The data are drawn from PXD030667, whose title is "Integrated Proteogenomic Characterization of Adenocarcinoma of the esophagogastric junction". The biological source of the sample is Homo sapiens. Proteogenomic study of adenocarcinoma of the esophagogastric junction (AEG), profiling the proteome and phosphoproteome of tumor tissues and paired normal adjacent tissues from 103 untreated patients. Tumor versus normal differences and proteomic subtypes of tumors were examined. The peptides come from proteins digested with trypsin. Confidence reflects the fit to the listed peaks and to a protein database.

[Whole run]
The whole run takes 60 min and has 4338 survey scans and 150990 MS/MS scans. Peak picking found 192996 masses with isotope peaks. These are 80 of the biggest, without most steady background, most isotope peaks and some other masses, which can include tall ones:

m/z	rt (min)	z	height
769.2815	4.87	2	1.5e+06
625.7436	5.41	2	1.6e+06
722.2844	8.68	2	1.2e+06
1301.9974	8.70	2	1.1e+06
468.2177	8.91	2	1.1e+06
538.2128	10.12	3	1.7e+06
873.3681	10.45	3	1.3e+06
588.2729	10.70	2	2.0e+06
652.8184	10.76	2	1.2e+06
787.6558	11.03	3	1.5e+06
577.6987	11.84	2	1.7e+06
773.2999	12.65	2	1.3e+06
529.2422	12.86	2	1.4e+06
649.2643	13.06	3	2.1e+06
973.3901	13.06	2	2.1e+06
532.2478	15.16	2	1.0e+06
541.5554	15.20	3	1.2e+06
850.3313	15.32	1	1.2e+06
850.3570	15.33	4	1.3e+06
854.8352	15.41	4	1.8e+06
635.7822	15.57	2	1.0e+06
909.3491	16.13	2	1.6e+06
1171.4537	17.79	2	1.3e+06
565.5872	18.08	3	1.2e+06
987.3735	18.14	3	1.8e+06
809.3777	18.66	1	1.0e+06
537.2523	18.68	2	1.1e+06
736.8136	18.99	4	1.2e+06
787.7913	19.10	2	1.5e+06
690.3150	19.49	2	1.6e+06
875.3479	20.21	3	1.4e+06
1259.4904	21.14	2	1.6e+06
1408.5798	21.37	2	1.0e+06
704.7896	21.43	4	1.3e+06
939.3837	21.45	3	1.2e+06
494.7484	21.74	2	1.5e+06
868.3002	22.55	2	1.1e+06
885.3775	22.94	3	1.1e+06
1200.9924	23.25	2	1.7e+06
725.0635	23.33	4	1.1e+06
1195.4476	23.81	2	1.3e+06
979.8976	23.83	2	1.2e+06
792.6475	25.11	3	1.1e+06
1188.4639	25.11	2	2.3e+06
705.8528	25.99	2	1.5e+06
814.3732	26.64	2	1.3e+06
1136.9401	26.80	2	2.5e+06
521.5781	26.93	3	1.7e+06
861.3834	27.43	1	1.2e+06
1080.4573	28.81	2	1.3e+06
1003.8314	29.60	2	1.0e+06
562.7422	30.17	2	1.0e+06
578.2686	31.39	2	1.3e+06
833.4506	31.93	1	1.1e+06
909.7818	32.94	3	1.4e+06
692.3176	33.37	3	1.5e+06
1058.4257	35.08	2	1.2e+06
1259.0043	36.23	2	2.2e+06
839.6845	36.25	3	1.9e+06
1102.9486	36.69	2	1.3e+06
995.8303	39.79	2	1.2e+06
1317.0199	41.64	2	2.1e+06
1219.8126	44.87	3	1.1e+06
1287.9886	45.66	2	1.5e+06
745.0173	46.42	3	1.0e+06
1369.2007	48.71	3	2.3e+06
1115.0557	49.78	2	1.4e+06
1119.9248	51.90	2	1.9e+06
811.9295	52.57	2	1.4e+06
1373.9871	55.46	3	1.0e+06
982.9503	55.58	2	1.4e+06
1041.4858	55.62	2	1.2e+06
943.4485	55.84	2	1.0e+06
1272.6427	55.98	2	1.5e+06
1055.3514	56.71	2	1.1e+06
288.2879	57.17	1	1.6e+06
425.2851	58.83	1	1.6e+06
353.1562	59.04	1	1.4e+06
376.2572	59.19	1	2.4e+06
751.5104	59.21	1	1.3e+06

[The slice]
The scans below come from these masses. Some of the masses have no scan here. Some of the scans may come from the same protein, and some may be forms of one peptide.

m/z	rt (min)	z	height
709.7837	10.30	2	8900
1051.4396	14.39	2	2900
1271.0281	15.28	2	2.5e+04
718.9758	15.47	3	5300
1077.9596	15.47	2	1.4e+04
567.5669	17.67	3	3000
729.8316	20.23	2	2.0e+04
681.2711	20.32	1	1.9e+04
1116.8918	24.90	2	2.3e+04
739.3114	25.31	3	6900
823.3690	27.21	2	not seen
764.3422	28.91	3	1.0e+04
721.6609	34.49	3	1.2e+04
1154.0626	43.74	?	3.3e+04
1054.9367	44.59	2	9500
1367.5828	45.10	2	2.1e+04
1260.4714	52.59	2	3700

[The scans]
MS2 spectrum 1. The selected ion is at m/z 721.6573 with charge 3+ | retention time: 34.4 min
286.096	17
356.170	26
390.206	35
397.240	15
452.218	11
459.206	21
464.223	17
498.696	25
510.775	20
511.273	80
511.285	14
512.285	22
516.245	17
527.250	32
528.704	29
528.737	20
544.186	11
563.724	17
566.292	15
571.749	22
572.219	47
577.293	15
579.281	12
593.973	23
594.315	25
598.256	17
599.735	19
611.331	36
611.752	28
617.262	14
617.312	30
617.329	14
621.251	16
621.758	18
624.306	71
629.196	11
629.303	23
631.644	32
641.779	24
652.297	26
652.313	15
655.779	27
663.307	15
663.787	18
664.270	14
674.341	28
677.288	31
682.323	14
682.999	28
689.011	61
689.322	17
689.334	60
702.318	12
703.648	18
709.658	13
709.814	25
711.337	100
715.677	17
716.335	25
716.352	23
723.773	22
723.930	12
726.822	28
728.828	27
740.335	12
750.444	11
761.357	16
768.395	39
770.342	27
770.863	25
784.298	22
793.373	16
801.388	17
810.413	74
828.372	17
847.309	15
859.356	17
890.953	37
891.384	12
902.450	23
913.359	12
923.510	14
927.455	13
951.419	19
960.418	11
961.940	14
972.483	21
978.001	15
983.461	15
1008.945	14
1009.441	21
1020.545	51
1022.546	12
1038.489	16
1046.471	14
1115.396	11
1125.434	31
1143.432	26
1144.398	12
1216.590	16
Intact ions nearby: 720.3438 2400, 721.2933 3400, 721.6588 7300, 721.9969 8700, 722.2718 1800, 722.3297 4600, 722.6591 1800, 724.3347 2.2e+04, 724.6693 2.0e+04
Rank 1: S[+79.9663]ESPFRETEPLVSPHQDK
Posterior probability: 0.50
Other candidates: SES[+79.9663]PFRETEPLVSPHQDK - 0.50
Source protein: Histone-lysine N-methyltransferase SETD2 (SETD2, Q9BYW2)
Explained peaks for the first candidate: y6++ 356.170; y3+ 390.206; int PLVS 397.240; b8-H2O++ 498.696; y9++ 510.775; y4+ 527.250; y10-H2O++ 566.292; b10-H3PO4++ 571.749; b9++ 572.219; y15+++ 593.973; b10-H2O++ 611.752; y11-NH3++ 617.312; y5+ 624.306; b11++ 677.288; p-H3PO4+++ 689.011; y6+ 711.337; b12++ 726.822; y13++ 768.395; b13++ 770.342; b6+ 784.298; y7-NH3+ 793.373; y7+ 810.413; b16-H3PO4++ 902.450; b7+ 913.359; y8+ 923.510; b16++ 951.419; b17++ 1008.945; b17++ isotope 1009.441; y9+ 1020.545; b9-H2O+ 1125.434; b9+ 1143.432

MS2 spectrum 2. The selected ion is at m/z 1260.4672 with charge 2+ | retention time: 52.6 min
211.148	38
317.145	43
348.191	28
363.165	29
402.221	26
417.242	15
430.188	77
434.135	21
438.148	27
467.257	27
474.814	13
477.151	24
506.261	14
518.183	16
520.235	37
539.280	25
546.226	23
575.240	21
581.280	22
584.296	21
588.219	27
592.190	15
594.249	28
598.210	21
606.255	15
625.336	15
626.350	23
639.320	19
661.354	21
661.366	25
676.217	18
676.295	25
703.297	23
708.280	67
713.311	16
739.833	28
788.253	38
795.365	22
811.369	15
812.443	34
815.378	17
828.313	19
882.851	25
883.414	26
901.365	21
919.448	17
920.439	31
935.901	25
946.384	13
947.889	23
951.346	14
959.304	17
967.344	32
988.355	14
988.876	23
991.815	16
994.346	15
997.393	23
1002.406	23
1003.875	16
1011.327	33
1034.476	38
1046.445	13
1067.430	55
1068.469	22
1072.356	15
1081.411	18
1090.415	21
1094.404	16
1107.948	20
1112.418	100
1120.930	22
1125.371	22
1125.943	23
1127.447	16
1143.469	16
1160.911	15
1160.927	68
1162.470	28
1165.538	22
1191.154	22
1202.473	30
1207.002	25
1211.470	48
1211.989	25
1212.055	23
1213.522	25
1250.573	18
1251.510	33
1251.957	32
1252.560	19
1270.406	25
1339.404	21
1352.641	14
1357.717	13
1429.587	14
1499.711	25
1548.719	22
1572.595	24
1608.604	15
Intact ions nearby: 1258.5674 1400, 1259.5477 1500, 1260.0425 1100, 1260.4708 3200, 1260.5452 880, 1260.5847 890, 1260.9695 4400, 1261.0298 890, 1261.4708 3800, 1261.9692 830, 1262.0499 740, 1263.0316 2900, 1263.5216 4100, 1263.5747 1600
Rank 1: TAAGEYDSVS[+79.9663]ES[+79.9663]EDEEMLEIR
Posterior probability: 0.30
Other candidates: TAAGEYDS[+79.9663]VSES[+79.9663]EDEEMLEIR - 0.25; TAAGEYDS[+79.9663]VS[+79.9663]ESEDEEMLEIR - 0.25; none of these - 0.20
Source protein: GTP-binding protein 4 (GTPBP4, Q9BZE4)
Explained peaks for the first candidate: y3+ 417.242; b5+ 430.188; b6-H2O+ 575.240; y5+ 661.366; b7+ 708.280; y7+ 919.448; y8+ 1034.476; p-H3PO4++ 1211.470; p-NH3++ 1251.957; b12-H2O+ 1339.404

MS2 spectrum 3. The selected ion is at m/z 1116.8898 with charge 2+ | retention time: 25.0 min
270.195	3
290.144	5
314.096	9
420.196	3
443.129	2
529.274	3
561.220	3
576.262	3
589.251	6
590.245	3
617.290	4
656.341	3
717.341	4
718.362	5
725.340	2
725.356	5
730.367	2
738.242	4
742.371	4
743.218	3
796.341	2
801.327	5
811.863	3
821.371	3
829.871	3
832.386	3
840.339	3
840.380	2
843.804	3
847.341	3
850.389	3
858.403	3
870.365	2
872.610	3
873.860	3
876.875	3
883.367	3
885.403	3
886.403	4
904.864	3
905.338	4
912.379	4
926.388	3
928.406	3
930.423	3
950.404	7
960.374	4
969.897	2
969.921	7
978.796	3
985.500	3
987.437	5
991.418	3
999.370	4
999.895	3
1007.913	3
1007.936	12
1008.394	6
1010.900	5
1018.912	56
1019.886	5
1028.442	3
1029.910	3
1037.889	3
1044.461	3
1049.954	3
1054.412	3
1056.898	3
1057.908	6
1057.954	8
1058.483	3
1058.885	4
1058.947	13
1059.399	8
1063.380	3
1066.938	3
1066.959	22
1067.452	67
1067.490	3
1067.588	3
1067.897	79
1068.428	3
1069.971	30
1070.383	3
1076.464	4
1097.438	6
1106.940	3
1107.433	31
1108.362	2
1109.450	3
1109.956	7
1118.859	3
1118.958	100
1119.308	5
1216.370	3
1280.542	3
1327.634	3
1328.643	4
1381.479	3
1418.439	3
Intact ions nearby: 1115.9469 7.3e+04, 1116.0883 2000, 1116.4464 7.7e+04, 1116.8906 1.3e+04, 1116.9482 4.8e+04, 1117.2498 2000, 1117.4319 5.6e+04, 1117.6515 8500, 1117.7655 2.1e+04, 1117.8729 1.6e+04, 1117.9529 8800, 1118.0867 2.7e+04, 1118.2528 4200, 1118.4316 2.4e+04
Rank 1: RQEIES[+79.9663]DS[+79.9663]ES[+79.9663]DGELQDR
Posterior probability: 0.70
Other candidates: none of these - 0.30
Source protein: Histone-lysine N-methyltransferase SETD2 (SETD2, Q9BYW2), if the peptide is right
Explained peaks: y2+ 290.144; b5+ 656.341; y6+ 717.341; b6-H3PO4+ 725.356; b12-H3PO4++ 738.242; y7+ 832.386; b7-H3PO4+ 840.380; y8+ 999.370; p-H3PO4++ 1067.897; p-NH3++ 1108.362; b9-H2O+ 1216.370; b11-H3PO4+ 1418.439

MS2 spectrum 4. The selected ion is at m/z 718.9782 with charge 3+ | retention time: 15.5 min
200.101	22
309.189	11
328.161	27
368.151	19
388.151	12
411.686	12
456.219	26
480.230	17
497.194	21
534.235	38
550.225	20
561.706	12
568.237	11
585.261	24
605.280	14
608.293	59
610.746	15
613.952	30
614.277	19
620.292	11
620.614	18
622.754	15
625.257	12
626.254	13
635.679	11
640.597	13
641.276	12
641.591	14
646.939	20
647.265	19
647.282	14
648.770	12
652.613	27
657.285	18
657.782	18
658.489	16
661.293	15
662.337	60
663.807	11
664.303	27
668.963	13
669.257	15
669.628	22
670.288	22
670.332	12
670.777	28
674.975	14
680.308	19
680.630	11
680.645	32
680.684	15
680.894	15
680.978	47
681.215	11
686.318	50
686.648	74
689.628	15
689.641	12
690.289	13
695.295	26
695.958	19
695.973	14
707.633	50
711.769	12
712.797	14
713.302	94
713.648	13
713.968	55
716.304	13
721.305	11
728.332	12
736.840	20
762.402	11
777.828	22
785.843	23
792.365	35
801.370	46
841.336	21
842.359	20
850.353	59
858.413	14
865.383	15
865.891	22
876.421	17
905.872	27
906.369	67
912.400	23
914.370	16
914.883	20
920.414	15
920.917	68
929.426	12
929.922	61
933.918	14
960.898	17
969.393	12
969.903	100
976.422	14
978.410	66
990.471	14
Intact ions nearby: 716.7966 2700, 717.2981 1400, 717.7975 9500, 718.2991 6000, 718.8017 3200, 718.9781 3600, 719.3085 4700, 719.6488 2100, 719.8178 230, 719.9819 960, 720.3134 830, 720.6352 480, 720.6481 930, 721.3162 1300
Rank 1: AQQQEEQGS[+79.9663]VNDVKEEEK
Posterior probability: 0.99
Source protein: Ribosomal biogenesis protein LAS1L (LAS1L, Q9Y4W2)
Explained peaks: b2+ 200.101; b3+ 328.161; b4+ 456.219; y4+ 534.235; b5-NH3+ 568.237; b5+ 585.261; y11-H3PO4++ 608.293; y11-NH3++ 648.770; y16+++ 652.613; y11++ 657.285; y11++ isotope 657.782; y5+ 662.337; p-H3PO4+++ 686.318; p-H3PO4+++ isotope 686.648; y17+++ 695.295; y12-NH3++ 712.797; p-NH3+++ 713.302; y12++ 721.305; y13-H3PO4++ 736.840; y13++ 785.843; y14-H3PO4++ 801.370; y14-H2O++ 841.336; b7+ 842.359; y14++ 850.353; y7-H2O+ 858.413; y15-H3PO4++ 865.383; y15-H3PO4++ isotope 865.891; y7+ 876.421; y15-NH3++ 905.872; y15++ 914.370; y16-H3PO4++ 929.426; y16-H2O++ 969.393; y16-NH3++ 969.903; y16++ 978.410; y8+ 990.471

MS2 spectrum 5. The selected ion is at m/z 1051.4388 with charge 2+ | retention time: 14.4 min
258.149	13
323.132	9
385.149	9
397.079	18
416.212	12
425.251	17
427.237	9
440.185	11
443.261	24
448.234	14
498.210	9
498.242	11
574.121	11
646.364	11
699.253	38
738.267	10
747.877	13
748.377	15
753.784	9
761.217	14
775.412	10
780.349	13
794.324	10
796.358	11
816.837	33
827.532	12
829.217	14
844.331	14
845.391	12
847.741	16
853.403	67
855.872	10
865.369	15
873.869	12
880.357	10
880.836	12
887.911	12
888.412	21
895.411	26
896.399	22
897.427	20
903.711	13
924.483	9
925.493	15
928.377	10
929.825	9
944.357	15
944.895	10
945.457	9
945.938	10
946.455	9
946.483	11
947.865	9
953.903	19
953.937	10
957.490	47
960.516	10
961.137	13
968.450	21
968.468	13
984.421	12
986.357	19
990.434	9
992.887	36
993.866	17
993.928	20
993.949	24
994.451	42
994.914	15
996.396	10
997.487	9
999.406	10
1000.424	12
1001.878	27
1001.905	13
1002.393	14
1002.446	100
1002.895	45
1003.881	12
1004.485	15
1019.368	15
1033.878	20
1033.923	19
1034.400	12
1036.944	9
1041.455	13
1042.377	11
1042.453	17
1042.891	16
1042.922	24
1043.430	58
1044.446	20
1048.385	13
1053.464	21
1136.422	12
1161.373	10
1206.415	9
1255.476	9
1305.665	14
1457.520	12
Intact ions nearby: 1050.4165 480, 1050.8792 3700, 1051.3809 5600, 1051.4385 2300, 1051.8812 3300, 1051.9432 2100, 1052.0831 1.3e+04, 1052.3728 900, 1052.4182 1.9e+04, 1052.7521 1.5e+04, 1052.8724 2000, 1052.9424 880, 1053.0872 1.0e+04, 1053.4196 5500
Rank 1: DNS[+79.9663]PDSTPNHPSQTTPAQK
Posterior probability: 0.90
Source protein: Ankyrin repeat domain-containing protein 12 (ANKRD12, Q6UB98)
Explained peaks: y2-NH3+ 258.149; b3+ 397.079; y4-H2O+ 425.251; y4+ 443.261; b7-H3PO4+ 699.253; y15-NH3++ 796.358; y16++ 853.403; b17-H3PO4++ 865.369; y17-H3PO4++ 887.911; y17-H3PO4++ isotope 888.412; y9+ 957.490; y18++ 993.928; p-H3PO4++ 1002.446; p-H2O++ 1042.453; p-NH3++ 1042.922; p-NH3++ isotope 1043.430; y12+ 1305.665; b13+ 1457.520

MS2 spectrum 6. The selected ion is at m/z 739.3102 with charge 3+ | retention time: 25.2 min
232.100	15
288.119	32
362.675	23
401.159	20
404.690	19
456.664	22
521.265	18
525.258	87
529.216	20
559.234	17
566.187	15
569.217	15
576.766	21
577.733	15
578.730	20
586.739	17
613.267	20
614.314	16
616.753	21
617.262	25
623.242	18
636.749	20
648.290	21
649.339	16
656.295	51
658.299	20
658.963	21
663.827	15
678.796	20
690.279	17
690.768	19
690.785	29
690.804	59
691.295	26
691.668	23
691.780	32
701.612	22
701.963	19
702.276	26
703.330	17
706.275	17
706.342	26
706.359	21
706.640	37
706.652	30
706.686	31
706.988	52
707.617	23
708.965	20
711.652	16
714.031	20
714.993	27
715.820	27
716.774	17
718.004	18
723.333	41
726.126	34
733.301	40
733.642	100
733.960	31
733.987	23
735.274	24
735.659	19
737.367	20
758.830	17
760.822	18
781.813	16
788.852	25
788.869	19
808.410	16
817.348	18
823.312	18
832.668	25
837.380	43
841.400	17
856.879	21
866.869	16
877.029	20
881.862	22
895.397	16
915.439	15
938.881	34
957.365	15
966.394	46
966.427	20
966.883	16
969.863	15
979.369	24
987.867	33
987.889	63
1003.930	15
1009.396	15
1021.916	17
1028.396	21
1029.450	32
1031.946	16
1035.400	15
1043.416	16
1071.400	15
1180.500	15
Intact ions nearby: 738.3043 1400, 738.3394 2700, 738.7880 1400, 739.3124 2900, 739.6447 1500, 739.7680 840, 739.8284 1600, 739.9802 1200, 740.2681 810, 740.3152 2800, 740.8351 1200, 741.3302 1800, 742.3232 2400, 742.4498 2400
Rank 1: IKDEDHS[+79.9663]PTFENSDC[+57.0215]TLK
Posterior probability: 0.85
Other candidates: none of these - 0.15
Source protein: Ankyrin repeat domain-containing protein 12 (ANKRD12, Q6UB98)
Explained peaks: y4+ 521.265; b10-H3PO4++ 576.766; b10-H2O++ 616.753; y11++ 656.295; b11++ 690.279; y12-H3PO4++ 690.804; y17+++ 701.612; p-H3PO4+++ 706.652; p-H3PO4+++ isotope 706.988; y6+ 723.333; p-H2O+++ 733.301; p-NH3+++ 733.642; b13-H2O++ 781.813; y7+ 837.380; y16-H3PO4++ 938.881; y8+ 966.427; b16-H2O++ 969.863; y16-NH3++ 979.369; y16++ 987.867; b17++ 1035.400; y17-NH3++ 1043.416

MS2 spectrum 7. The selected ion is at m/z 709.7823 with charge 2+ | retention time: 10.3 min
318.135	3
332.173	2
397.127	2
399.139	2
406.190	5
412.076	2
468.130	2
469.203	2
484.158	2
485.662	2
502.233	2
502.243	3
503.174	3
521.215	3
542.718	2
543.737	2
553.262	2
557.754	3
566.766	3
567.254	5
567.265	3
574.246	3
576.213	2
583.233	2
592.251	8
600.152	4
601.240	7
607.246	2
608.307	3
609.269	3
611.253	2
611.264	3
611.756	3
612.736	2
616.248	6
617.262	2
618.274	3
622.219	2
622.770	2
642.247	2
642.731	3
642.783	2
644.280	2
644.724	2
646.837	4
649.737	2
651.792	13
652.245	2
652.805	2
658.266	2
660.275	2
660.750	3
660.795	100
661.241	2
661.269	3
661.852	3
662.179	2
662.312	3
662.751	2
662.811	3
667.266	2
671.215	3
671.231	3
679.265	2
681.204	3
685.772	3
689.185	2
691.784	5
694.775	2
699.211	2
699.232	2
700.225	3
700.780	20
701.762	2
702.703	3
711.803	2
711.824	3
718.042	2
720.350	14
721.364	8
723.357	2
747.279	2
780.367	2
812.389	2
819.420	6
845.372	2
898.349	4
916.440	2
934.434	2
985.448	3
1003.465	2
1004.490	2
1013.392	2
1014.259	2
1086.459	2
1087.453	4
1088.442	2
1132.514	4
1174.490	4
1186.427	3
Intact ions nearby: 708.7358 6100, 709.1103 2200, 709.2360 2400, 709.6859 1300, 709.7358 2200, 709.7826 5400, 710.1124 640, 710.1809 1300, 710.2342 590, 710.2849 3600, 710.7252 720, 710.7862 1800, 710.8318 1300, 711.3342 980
Rank 1: STES[+79.9663]DVKADGDSK
Posterior probability: 0.90
Other candidates: S[+79.9663]TESDVKADGDSK - 0.05
Source protein: Ribosomal biogenesis protein LAS1L (LAS1L, Q9Y4W2)
Explained peaks for the first candidate: b3+ 318.135; y4+ 406.190; int ES[+79.9663]D 412.076; y10-H3PO4++ 502.243; y5+ 521.215; y10-NH3++ 542.718; y11-H3PO4++ 566.766; y11-H3PO4++ isotope 567.265; y6-H2O+ 574.246; y6+ 592.251; b5+ 600.152; b6-H3PO4+ 601.240; y11-NH3++ 607.246; p-H3PO4++ 660.795; b6-H2O+ 681.204; b6+ 699.232; p-H2O++ 700.780; y7+ 720.350; y8+ 819.420; b8+ 898.349; y9-H2O+ 916.440; y9+ 934.434; y10-H3PO4+ 1003.465; b9+ 1013.392; b11-H3PO4+ 1087.453; y11-H3PO4+ 1132.514; b12-H3PO4+ 1174.490

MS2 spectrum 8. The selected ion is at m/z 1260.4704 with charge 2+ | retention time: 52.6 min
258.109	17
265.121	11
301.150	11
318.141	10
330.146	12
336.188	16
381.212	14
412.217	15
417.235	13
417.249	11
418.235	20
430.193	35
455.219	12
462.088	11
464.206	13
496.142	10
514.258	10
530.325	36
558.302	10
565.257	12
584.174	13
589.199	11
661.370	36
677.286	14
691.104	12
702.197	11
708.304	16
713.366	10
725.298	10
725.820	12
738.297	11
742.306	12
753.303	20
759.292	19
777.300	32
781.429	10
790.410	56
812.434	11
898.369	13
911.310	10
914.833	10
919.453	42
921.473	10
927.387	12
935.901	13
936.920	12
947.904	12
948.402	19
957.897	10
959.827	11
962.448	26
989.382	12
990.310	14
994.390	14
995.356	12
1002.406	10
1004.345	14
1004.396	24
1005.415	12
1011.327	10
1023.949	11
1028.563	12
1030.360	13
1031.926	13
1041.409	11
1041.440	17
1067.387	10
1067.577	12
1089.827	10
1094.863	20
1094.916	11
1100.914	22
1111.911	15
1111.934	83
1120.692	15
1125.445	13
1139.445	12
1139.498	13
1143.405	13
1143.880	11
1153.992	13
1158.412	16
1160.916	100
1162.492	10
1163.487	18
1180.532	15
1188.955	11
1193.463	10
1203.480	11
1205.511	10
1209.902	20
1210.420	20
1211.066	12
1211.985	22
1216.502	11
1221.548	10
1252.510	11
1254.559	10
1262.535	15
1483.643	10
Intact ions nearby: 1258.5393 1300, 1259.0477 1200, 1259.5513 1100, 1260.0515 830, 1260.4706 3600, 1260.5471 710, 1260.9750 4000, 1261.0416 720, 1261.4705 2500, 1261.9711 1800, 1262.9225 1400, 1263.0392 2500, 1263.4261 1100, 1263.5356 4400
Rank 1: TAAGEYDS[+79.9663]VSES[+79.9663]EDEEMLEIR
Posterior probability: 0.40
Other candidates: TAAGEYDSVS[+79.9663]ES[+79.9663]EDEEMLEIR - 0.30; TAAGEYDS[+79.9663]VS[+79.9663]ESEDEEMLEIR - 0.15
Source protein: GTP-binding protein 4 (GTPBP4, Q9BZE4)
Explained peaks for the first candidate: b4+ 301.150; y3+ 417.249; b5+ 430.193; y4+ 530.325; y5+ 661.370; b8-H3PO4+ 777.300; y6+ 790.410; y7+ 919.453; y19-H3PO4++ 1125.445

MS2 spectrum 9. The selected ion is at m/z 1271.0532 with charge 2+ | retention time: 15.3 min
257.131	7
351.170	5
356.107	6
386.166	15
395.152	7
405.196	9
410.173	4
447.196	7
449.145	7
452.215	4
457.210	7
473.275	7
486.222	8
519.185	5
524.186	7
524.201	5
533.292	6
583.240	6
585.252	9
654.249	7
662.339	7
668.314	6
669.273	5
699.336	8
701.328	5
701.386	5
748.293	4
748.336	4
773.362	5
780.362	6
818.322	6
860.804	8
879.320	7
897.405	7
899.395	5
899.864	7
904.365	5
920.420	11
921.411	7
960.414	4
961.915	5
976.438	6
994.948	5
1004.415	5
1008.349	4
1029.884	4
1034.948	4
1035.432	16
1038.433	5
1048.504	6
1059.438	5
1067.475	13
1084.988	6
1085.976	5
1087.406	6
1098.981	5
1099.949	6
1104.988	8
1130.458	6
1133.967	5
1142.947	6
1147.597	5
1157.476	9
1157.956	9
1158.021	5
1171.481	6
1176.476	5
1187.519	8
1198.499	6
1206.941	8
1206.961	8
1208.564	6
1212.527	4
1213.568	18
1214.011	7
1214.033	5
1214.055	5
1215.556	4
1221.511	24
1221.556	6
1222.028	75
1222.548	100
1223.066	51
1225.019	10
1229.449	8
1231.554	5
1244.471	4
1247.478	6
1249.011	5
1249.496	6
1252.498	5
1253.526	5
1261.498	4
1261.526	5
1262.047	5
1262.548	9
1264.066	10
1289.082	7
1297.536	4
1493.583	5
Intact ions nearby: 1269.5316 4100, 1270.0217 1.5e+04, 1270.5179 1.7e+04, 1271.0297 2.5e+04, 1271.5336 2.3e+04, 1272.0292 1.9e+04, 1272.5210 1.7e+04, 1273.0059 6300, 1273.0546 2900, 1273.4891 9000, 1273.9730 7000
Compared with scan 4, the neutral mass is about 386.18 Da heavier. Shared peaks include that scan's b5+. Moved by the same mass: scan 4's y4+ to 920.420 (y7+ here), y5+ to 1048.504 (y8+ here).
Rank 1: AQQQEEQGS[+79.9663]VNDVKEEEKEEK
Posterior probability: 0.90
Source protein: Ribosomal biogenesis protein LAS1L (LAS1L, Q9Y4W2)
Explained peaks: y3+ 405.196; y4+ 533.292; b5+ 585.252; y5+ 662.339; y6-H2O+ 773.362; b8+ 899.395; y7+ 920.420; y17-NH3++ 1034.948; y8+ 1048.504; b10-H3PO4+ 1067.475; y18-NH3++ 1098.981; y9+ 1147.597; b11-H2O+ 1261.498; p-H2O++ 1262.047; p-NH3++ 1262.548; b13+ 1493.583

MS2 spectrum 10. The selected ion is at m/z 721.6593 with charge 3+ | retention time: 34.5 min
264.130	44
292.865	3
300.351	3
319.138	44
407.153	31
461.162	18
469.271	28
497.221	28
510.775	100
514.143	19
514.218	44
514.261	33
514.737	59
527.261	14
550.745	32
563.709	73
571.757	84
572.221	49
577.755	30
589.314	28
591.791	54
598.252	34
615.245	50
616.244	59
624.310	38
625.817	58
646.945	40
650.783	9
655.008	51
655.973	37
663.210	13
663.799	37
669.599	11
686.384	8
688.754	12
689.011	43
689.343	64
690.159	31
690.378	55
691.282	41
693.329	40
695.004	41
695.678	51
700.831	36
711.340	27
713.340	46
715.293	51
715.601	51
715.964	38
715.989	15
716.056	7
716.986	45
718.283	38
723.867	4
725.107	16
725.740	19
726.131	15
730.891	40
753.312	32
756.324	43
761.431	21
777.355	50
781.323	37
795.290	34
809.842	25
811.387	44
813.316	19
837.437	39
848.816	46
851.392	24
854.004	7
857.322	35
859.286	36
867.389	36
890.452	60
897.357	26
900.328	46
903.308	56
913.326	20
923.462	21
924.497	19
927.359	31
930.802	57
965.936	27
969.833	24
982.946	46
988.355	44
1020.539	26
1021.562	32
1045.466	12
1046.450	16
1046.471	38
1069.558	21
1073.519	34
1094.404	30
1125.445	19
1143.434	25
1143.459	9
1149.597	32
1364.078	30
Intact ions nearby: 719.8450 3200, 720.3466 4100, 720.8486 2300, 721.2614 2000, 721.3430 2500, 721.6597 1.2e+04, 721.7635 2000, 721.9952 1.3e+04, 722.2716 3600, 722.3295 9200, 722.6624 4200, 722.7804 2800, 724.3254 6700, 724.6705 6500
Rank 1: S[+79.9663]ESPFRETEPLVSPHQDK
Posterior probability: 0.60
Other candidates: SES[+79.9663]PFRETEPLVSPHQDK - 0.30
Source protein: Histone-lysine N-methyltransferase SETD2 (SETD2, Q9BYW2)
Explained peaks for the first candidate: y4++ 264.130; y9++ 510.775; y4+ 527.261; b9-NH3++ 563.709; b10-H3PO4++ 571.757; b9++ 572.221; y5+ 624.310; y11++ 625.817; p-H3PO4+++ 689.011; p-H3PO4+++ isotope 689.343; y6-H2O+ 693.329; y6+ 711.340; p-NH3+++ 715.989; y15++ 890.452; y9+ 1020.539; b9-H3PO4+ 1045.466; b9+ 1143.434; y10+ 1149.597

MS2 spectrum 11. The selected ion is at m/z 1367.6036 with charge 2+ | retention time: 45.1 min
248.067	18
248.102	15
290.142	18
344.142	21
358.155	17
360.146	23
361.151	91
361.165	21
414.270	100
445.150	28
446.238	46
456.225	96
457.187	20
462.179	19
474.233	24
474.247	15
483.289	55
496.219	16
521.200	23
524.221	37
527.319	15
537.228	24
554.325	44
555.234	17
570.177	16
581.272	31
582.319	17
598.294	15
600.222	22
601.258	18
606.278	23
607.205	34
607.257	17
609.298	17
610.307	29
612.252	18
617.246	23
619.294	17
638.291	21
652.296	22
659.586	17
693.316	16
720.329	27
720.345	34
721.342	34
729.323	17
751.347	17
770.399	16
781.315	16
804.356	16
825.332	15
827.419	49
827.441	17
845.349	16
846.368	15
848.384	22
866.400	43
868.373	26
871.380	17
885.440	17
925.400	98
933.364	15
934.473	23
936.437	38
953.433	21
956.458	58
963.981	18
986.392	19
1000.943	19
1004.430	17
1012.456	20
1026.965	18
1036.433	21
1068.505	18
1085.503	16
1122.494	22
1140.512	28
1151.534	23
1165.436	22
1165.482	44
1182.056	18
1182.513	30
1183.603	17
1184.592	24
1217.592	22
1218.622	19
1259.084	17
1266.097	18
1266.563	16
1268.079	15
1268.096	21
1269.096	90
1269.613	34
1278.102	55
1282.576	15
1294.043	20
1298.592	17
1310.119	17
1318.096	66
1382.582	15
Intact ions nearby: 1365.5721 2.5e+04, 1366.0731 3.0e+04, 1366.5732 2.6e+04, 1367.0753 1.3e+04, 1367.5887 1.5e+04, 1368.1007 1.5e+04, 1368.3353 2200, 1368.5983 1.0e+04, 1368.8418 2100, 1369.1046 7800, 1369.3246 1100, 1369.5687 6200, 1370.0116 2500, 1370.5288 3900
Rank 1: IC[+57.0215]SIYTQSGENSLVQEGSEAS[+79.9663]PIGK
Posterior probability: 0.99
Source protein: Ribosomal biogenesis protein LAS1L (LAS1L, Q9Y4W2)
Explained peaks: b3+ 361.151; y4+ 414.270; a4+ 446.238; b4-H2O+ 456.225; b4+ 474.233; y5-H3PO4+ 483.289; y6-H3PO4+ 554.325; y5+ 581.272; b5-H2O+ 619.294; y6+ 652.296; b6-H2O+ 720.345; y8-H3PO4+ 770.399; y9-H3PO4+ 827.419; b7-H2O+ 848.384; b7+ 866.400; y8+ 868.373; y9+ 925.400; b8+ 953.433; y10-H3PO4+ 956.458; y10-H2O+ 1036.433; b10-NH3+ 1122.494; y11-NH3+ 1165.482; y23-H3PO4++ 1182.056; y11+ 1182.513; y12-H3PO4+ 1183.603

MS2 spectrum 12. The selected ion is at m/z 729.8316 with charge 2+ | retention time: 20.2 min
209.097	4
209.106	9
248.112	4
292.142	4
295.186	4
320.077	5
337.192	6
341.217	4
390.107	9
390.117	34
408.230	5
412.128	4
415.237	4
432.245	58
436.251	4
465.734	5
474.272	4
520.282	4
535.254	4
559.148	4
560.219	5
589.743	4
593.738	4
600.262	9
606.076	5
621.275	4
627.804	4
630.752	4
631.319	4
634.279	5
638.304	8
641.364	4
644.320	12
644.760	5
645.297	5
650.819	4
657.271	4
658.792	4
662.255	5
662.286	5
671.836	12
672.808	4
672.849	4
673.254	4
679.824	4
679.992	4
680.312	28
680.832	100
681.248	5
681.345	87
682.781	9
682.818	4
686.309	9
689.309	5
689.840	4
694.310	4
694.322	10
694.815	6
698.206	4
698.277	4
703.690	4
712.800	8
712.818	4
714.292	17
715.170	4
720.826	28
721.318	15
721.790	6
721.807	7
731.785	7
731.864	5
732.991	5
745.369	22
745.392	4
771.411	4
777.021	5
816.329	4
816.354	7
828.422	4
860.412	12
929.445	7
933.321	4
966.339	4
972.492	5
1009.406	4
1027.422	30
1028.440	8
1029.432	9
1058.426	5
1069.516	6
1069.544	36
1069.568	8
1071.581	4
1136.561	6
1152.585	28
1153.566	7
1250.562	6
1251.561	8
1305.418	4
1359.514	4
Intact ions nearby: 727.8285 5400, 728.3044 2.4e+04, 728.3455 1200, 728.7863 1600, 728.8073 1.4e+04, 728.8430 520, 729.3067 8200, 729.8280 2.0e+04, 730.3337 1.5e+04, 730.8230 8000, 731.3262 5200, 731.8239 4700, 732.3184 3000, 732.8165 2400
Rank 1: AHT[+79.9663]PLNTPDPSTK
Posterior probability: 0.99
Source protein: Histone-lysine N-methyltransferase SETD2 (SETD2, Q9BYW2)
Explained peaks: b2+ 209.106; b3-H3PO4+ 292.142; b3+ 390.117; y4+ 432.245; b5+ 600.262; y6+ 644.320; y12++ 694.322; b6+ 714.292; p-H2O++ 720.826; p-NH3++ 721.318; y7+ 745.369; b9-H3PO4+ 929.445; y9+ 972.492; b9-H2O+ 1009.406; b9+ 1027.422; y10+ 1069.544; y11-H3PO4+ 1152.585; y11+ 1250.562; y11+ isotope 1251.561

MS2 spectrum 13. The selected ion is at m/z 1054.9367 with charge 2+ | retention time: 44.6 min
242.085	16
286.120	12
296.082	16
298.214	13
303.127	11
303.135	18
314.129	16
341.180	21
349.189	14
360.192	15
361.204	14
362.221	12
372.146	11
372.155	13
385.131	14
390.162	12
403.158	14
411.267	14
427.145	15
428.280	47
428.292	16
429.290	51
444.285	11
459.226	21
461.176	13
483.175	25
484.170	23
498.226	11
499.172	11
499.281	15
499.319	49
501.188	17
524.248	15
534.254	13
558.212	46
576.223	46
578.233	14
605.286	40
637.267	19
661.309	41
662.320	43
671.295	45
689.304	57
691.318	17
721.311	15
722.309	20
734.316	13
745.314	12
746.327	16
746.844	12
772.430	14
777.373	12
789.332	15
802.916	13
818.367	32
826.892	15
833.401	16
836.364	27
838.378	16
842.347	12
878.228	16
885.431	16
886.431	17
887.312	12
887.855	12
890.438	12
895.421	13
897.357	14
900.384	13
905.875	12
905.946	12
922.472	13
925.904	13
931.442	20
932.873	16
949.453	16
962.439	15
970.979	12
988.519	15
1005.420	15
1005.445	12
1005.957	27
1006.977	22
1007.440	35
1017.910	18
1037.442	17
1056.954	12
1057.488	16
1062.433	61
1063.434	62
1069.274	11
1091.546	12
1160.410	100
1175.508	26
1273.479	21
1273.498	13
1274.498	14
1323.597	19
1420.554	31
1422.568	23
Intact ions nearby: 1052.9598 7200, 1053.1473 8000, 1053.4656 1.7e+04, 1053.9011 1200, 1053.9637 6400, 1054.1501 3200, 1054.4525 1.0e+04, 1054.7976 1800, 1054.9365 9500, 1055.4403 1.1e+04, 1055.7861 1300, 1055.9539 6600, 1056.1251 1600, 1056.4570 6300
Rank 1: SSQSEGIFLGSES[+79.9663]DEDSVR
Posterior probability: 0.85
Other candidates: SSQSEGIFLGSESDEDS[+79.9663]VR - 0.10
Source protein: Histone-lysine N-methyltransferase SETD2 (SETD2, Q9BYW2)
Explained peaks for the first candidate: b3+ 303.127; b4-H2O+ 372.155; b4+ 390.162; y4-NH3+ 459.226; b5-H2O+ 501.188; b6-H2O+ 558.212; b6+ 576.223; y5+ 605.286; a7+ 661.309; b7-H2O+ 671.295; b7+ 689.304; y14-H3PO4++ 746.844; y7-H3PO4+ 789.332; b8-H2O+ 818.367; b8+ 836.364; y7+ 887.312; b9-H2O+ 931.442; b9+ 949.453; y18-H3PO4++ 962.439; y9-H3PO4+ 1005.420; p-H3PO4++ 1005.957; y10-H3PO4+ 1062.433; y10-H3PO4+ isotope 1063.434; y10+ 1160.410; y11-H3PO4+ 1175.508; y11+ 1273.498; y11+ isotope 1274.498; y12+ 1420.554

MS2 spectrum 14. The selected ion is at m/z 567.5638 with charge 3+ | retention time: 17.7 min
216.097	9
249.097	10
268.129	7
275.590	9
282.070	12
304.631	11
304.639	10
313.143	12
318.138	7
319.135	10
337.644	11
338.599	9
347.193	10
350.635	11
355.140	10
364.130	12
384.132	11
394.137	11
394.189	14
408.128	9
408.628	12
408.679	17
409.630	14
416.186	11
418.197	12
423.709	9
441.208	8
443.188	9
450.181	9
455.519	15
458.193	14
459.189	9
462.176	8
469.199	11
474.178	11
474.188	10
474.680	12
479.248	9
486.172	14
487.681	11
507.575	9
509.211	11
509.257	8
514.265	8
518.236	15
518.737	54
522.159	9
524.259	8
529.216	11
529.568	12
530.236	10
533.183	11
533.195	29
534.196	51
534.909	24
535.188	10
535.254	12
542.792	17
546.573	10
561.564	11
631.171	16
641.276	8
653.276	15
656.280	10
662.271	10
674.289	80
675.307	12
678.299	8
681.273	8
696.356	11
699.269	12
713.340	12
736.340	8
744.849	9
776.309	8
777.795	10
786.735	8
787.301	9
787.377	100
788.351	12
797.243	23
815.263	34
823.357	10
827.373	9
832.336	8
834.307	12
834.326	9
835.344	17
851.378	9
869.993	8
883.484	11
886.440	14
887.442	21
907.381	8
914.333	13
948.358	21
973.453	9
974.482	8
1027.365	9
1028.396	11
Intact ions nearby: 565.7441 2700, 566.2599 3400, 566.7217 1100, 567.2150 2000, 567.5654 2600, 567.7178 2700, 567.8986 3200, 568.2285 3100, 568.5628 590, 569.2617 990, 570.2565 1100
Rank 1: RC[+57.0215]S[+79.9663]M[+15.9949]PSVIC[+57.0215]EHTK
Posterior probability: 0.99
Source protein: Ankyrin repeat domain-containing protein 12 (ANKRD12, Q6UB98)
Explained peaks: y5++ 337.644; y6++ 394.189; b6++ 408.128; b7-H3PO4++ 408.679; y4+ 514.265; b4-H3PO4+ 533.195; p-H3PO4+++ 534.909; p-H2O+++ 561.564; b4+ 631.171; y5-H2O+ 656.280; y5+ 674.289; b11-H3PO4++ 678.299; b12++ 777.795; y6+ 787.377; b6-H2O+ 797.243; b6+ 815.263; y7+ 886.440; b7+ 914.333

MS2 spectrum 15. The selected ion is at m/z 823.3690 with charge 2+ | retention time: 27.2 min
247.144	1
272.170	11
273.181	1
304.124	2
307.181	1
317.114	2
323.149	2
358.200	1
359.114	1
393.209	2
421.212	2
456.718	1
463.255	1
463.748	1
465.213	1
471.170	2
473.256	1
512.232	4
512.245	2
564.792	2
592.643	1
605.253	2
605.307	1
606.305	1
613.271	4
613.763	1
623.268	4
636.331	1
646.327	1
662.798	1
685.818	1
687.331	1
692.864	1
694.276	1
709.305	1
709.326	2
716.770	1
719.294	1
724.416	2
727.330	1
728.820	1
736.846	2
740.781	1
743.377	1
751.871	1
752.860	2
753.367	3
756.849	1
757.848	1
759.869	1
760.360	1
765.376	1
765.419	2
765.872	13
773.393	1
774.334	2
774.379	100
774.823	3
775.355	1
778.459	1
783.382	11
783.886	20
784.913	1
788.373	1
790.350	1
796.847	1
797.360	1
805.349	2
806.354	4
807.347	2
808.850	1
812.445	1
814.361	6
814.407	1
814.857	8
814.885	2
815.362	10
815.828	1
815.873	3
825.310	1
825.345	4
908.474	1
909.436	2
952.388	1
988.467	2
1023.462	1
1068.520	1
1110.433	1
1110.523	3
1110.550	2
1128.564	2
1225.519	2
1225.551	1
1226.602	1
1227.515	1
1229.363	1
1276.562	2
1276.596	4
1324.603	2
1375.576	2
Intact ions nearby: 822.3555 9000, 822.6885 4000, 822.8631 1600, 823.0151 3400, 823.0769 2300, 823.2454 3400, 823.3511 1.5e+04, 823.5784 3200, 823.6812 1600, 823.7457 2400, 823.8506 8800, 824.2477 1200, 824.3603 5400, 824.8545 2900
Rank 1: SSFVSDNSLNRS[+79.9663]PR
Posterior probability: 0.95
Source protein: Ankyrin repeat domain-containing protein 12 (ANKRD12, Q6UB98)
Explained peaks: int FV 247.144; y2+ 272.170; b3-H2O+ 304.124; b4+ 421.212; y8-H3PO4++ 463.255; y8++ 512.245; b6-H2O+ 605.253; y10++ 613.271; b6+ 623.268; y11++ 662.798; b13-H3PO4++ 687.331; y5+ 709.305; b7-H2O+ 719.294; y6-H3PO4+ 724.416; y12-H2O++ 727.330; p-H3PO4++ 774.379; p-H2O++ 814.361; p-NH3++ 814.857; p-NH3++ isotope 815.362; y7+ 909.436; y8+ 1023.462; y10+ 1225.519; y11-H3PO4+ 1226.602; b12-H3PO4+ 1276.596; y11+ 1324.603

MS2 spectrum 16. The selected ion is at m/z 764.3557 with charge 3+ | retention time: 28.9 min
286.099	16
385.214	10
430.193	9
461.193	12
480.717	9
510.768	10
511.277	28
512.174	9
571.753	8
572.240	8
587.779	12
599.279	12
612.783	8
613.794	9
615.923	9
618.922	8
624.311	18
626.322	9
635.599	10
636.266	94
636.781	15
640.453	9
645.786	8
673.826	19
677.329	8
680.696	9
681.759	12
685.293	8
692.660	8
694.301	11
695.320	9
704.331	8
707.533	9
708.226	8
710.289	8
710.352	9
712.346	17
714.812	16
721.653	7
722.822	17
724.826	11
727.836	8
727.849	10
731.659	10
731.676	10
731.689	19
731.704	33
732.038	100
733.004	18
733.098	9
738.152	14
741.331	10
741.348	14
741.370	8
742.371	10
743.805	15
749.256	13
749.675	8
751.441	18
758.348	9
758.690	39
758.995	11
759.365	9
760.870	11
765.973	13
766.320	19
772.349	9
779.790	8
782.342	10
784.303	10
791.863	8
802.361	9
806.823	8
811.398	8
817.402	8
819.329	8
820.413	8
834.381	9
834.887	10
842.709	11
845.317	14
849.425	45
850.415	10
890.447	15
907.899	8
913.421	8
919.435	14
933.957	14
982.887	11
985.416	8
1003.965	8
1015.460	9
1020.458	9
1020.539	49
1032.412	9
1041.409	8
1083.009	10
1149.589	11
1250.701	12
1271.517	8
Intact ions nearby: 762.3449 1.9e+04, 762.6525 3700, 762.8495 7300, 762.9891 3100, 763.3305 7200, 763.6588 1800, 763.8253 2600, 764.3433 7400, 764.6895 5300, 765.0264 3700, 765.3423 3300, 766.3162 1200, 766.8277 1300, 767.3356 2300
Rank 1: KS[+79.9663]ESPFRETEPLVSPHQDK
Posterior probability: 0.75
Other candidates: KSES[+79.9663]PFRETEPLVSPHQDK - 0.15
Source protein: Histone-lysine N-methyltransferase SETD2 (SETD2, Q9BYW2)
Explained peaks for the first candidate: y9++ 510.768; b4+ 512.174; b9++ 571.753; y5+ 624.311; b10++ 636.266; y6-NH3+ 694.301; y18+++ 721.653; p-H3PO4+++ 731.704; b12++ 741.331; p-H2O+++ 758.348; p-NH3+++ 758.690; b13-NH3++ 782.342; b14++ 834.381; b14++ isotope 834.887; y15++ 890.447; y16++ 933.957; b17++ 1015.460; y9+ 1020.539; y10+ 1149.589; b10+ 1271.517

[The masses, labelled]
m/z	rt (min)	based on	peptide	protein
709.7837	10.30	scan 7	STES[+79.9663]DVKADGDSK (site uncertain)	LAS1L
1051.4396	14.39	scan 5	DNS[+79.9663]PDSTPNHPSQTTPAQK	ANKRD12
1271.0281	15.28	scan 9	AQQQEEQGS[+79.9663]VNDVKEEEKEEK	LAS1L
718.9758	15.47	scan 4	AQQQEEQGS[+79.9663]VNDVKEEEK	LAS1L
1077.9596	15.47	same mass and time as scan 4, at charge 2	AQQQEEQGS[+79.9663]VNDVKEEEK	LAS1L
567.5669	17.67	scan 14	RC[+57.0215]S[+79.9663]M[+15.9949]PSVIC[+57.0215]EHTK	ANKRD12
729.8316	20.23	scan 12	AHT[+79.9663]PLNTPDPSTK	SETD2
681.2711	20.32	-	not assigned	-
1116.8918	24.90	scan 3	RQEIES[+79.9663]DS[+79.9663]ES[+79.9663]DGELQDR (uncertain)	SETD2, if the peptide is right
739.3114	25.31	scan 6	IKDEDHS[+79.9663]PTFENSDC[+57.0215]TLK	ANKRD12
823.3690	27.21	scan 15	SSFVSDNSLNRS[+79.9663]PR	ANKRD12
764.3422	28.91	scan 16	KS[+79.9663]ESPFRETEPLVSPHQDK (site uncertain)	SETD2
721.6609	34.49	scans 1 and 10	S[+79.9663]ESPFRETEPLVSPHQDK (site uncertain)	SETD2
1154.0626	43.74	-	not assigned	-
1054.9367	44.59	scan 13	SSQSEGIFLGSES[+79.9663]DEDSVR (site uncertain)	SETD2
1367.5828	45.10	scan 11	IC[+57.0215]SIYTQSGENSLVQEGSEAS[+79.9663]PIGK	LAS1L
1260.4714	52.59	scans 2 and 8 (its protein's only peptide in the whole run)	TAAGEYDS[+79.9663]VSES[+79.9663]EDEEMLEIR (site uncertain)	GTPBP4 (rests on one peptide)

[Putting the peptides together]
- Scans 1, 10, 12, 13 and 16: 4 peptides of Histone-lysine N-methyltransferase SETD2 (SETD2, Q9BYW2). These scans cover residues 311-329, 741-759 and 1851-1863 of its 2564 residues. Scan 3 may belong here too.
- Scans 4, 7, 9 and 11: 4 peptides of Ribosomal biogenesis protein LAS1L (LAS1L, Q9Y4W2). These scans cover residues 235-247, 503-527 and 552-572 of its 734 residues.
- Scans 5, 6, 14 and 15: 4 peptides of Ankyrin repeat domain-containing protein 12 (ANKRD12, Q6UB98). These scans cover residues 147-165, 624-641, 1178-1191 and 1309-1321 of its 2062 residues.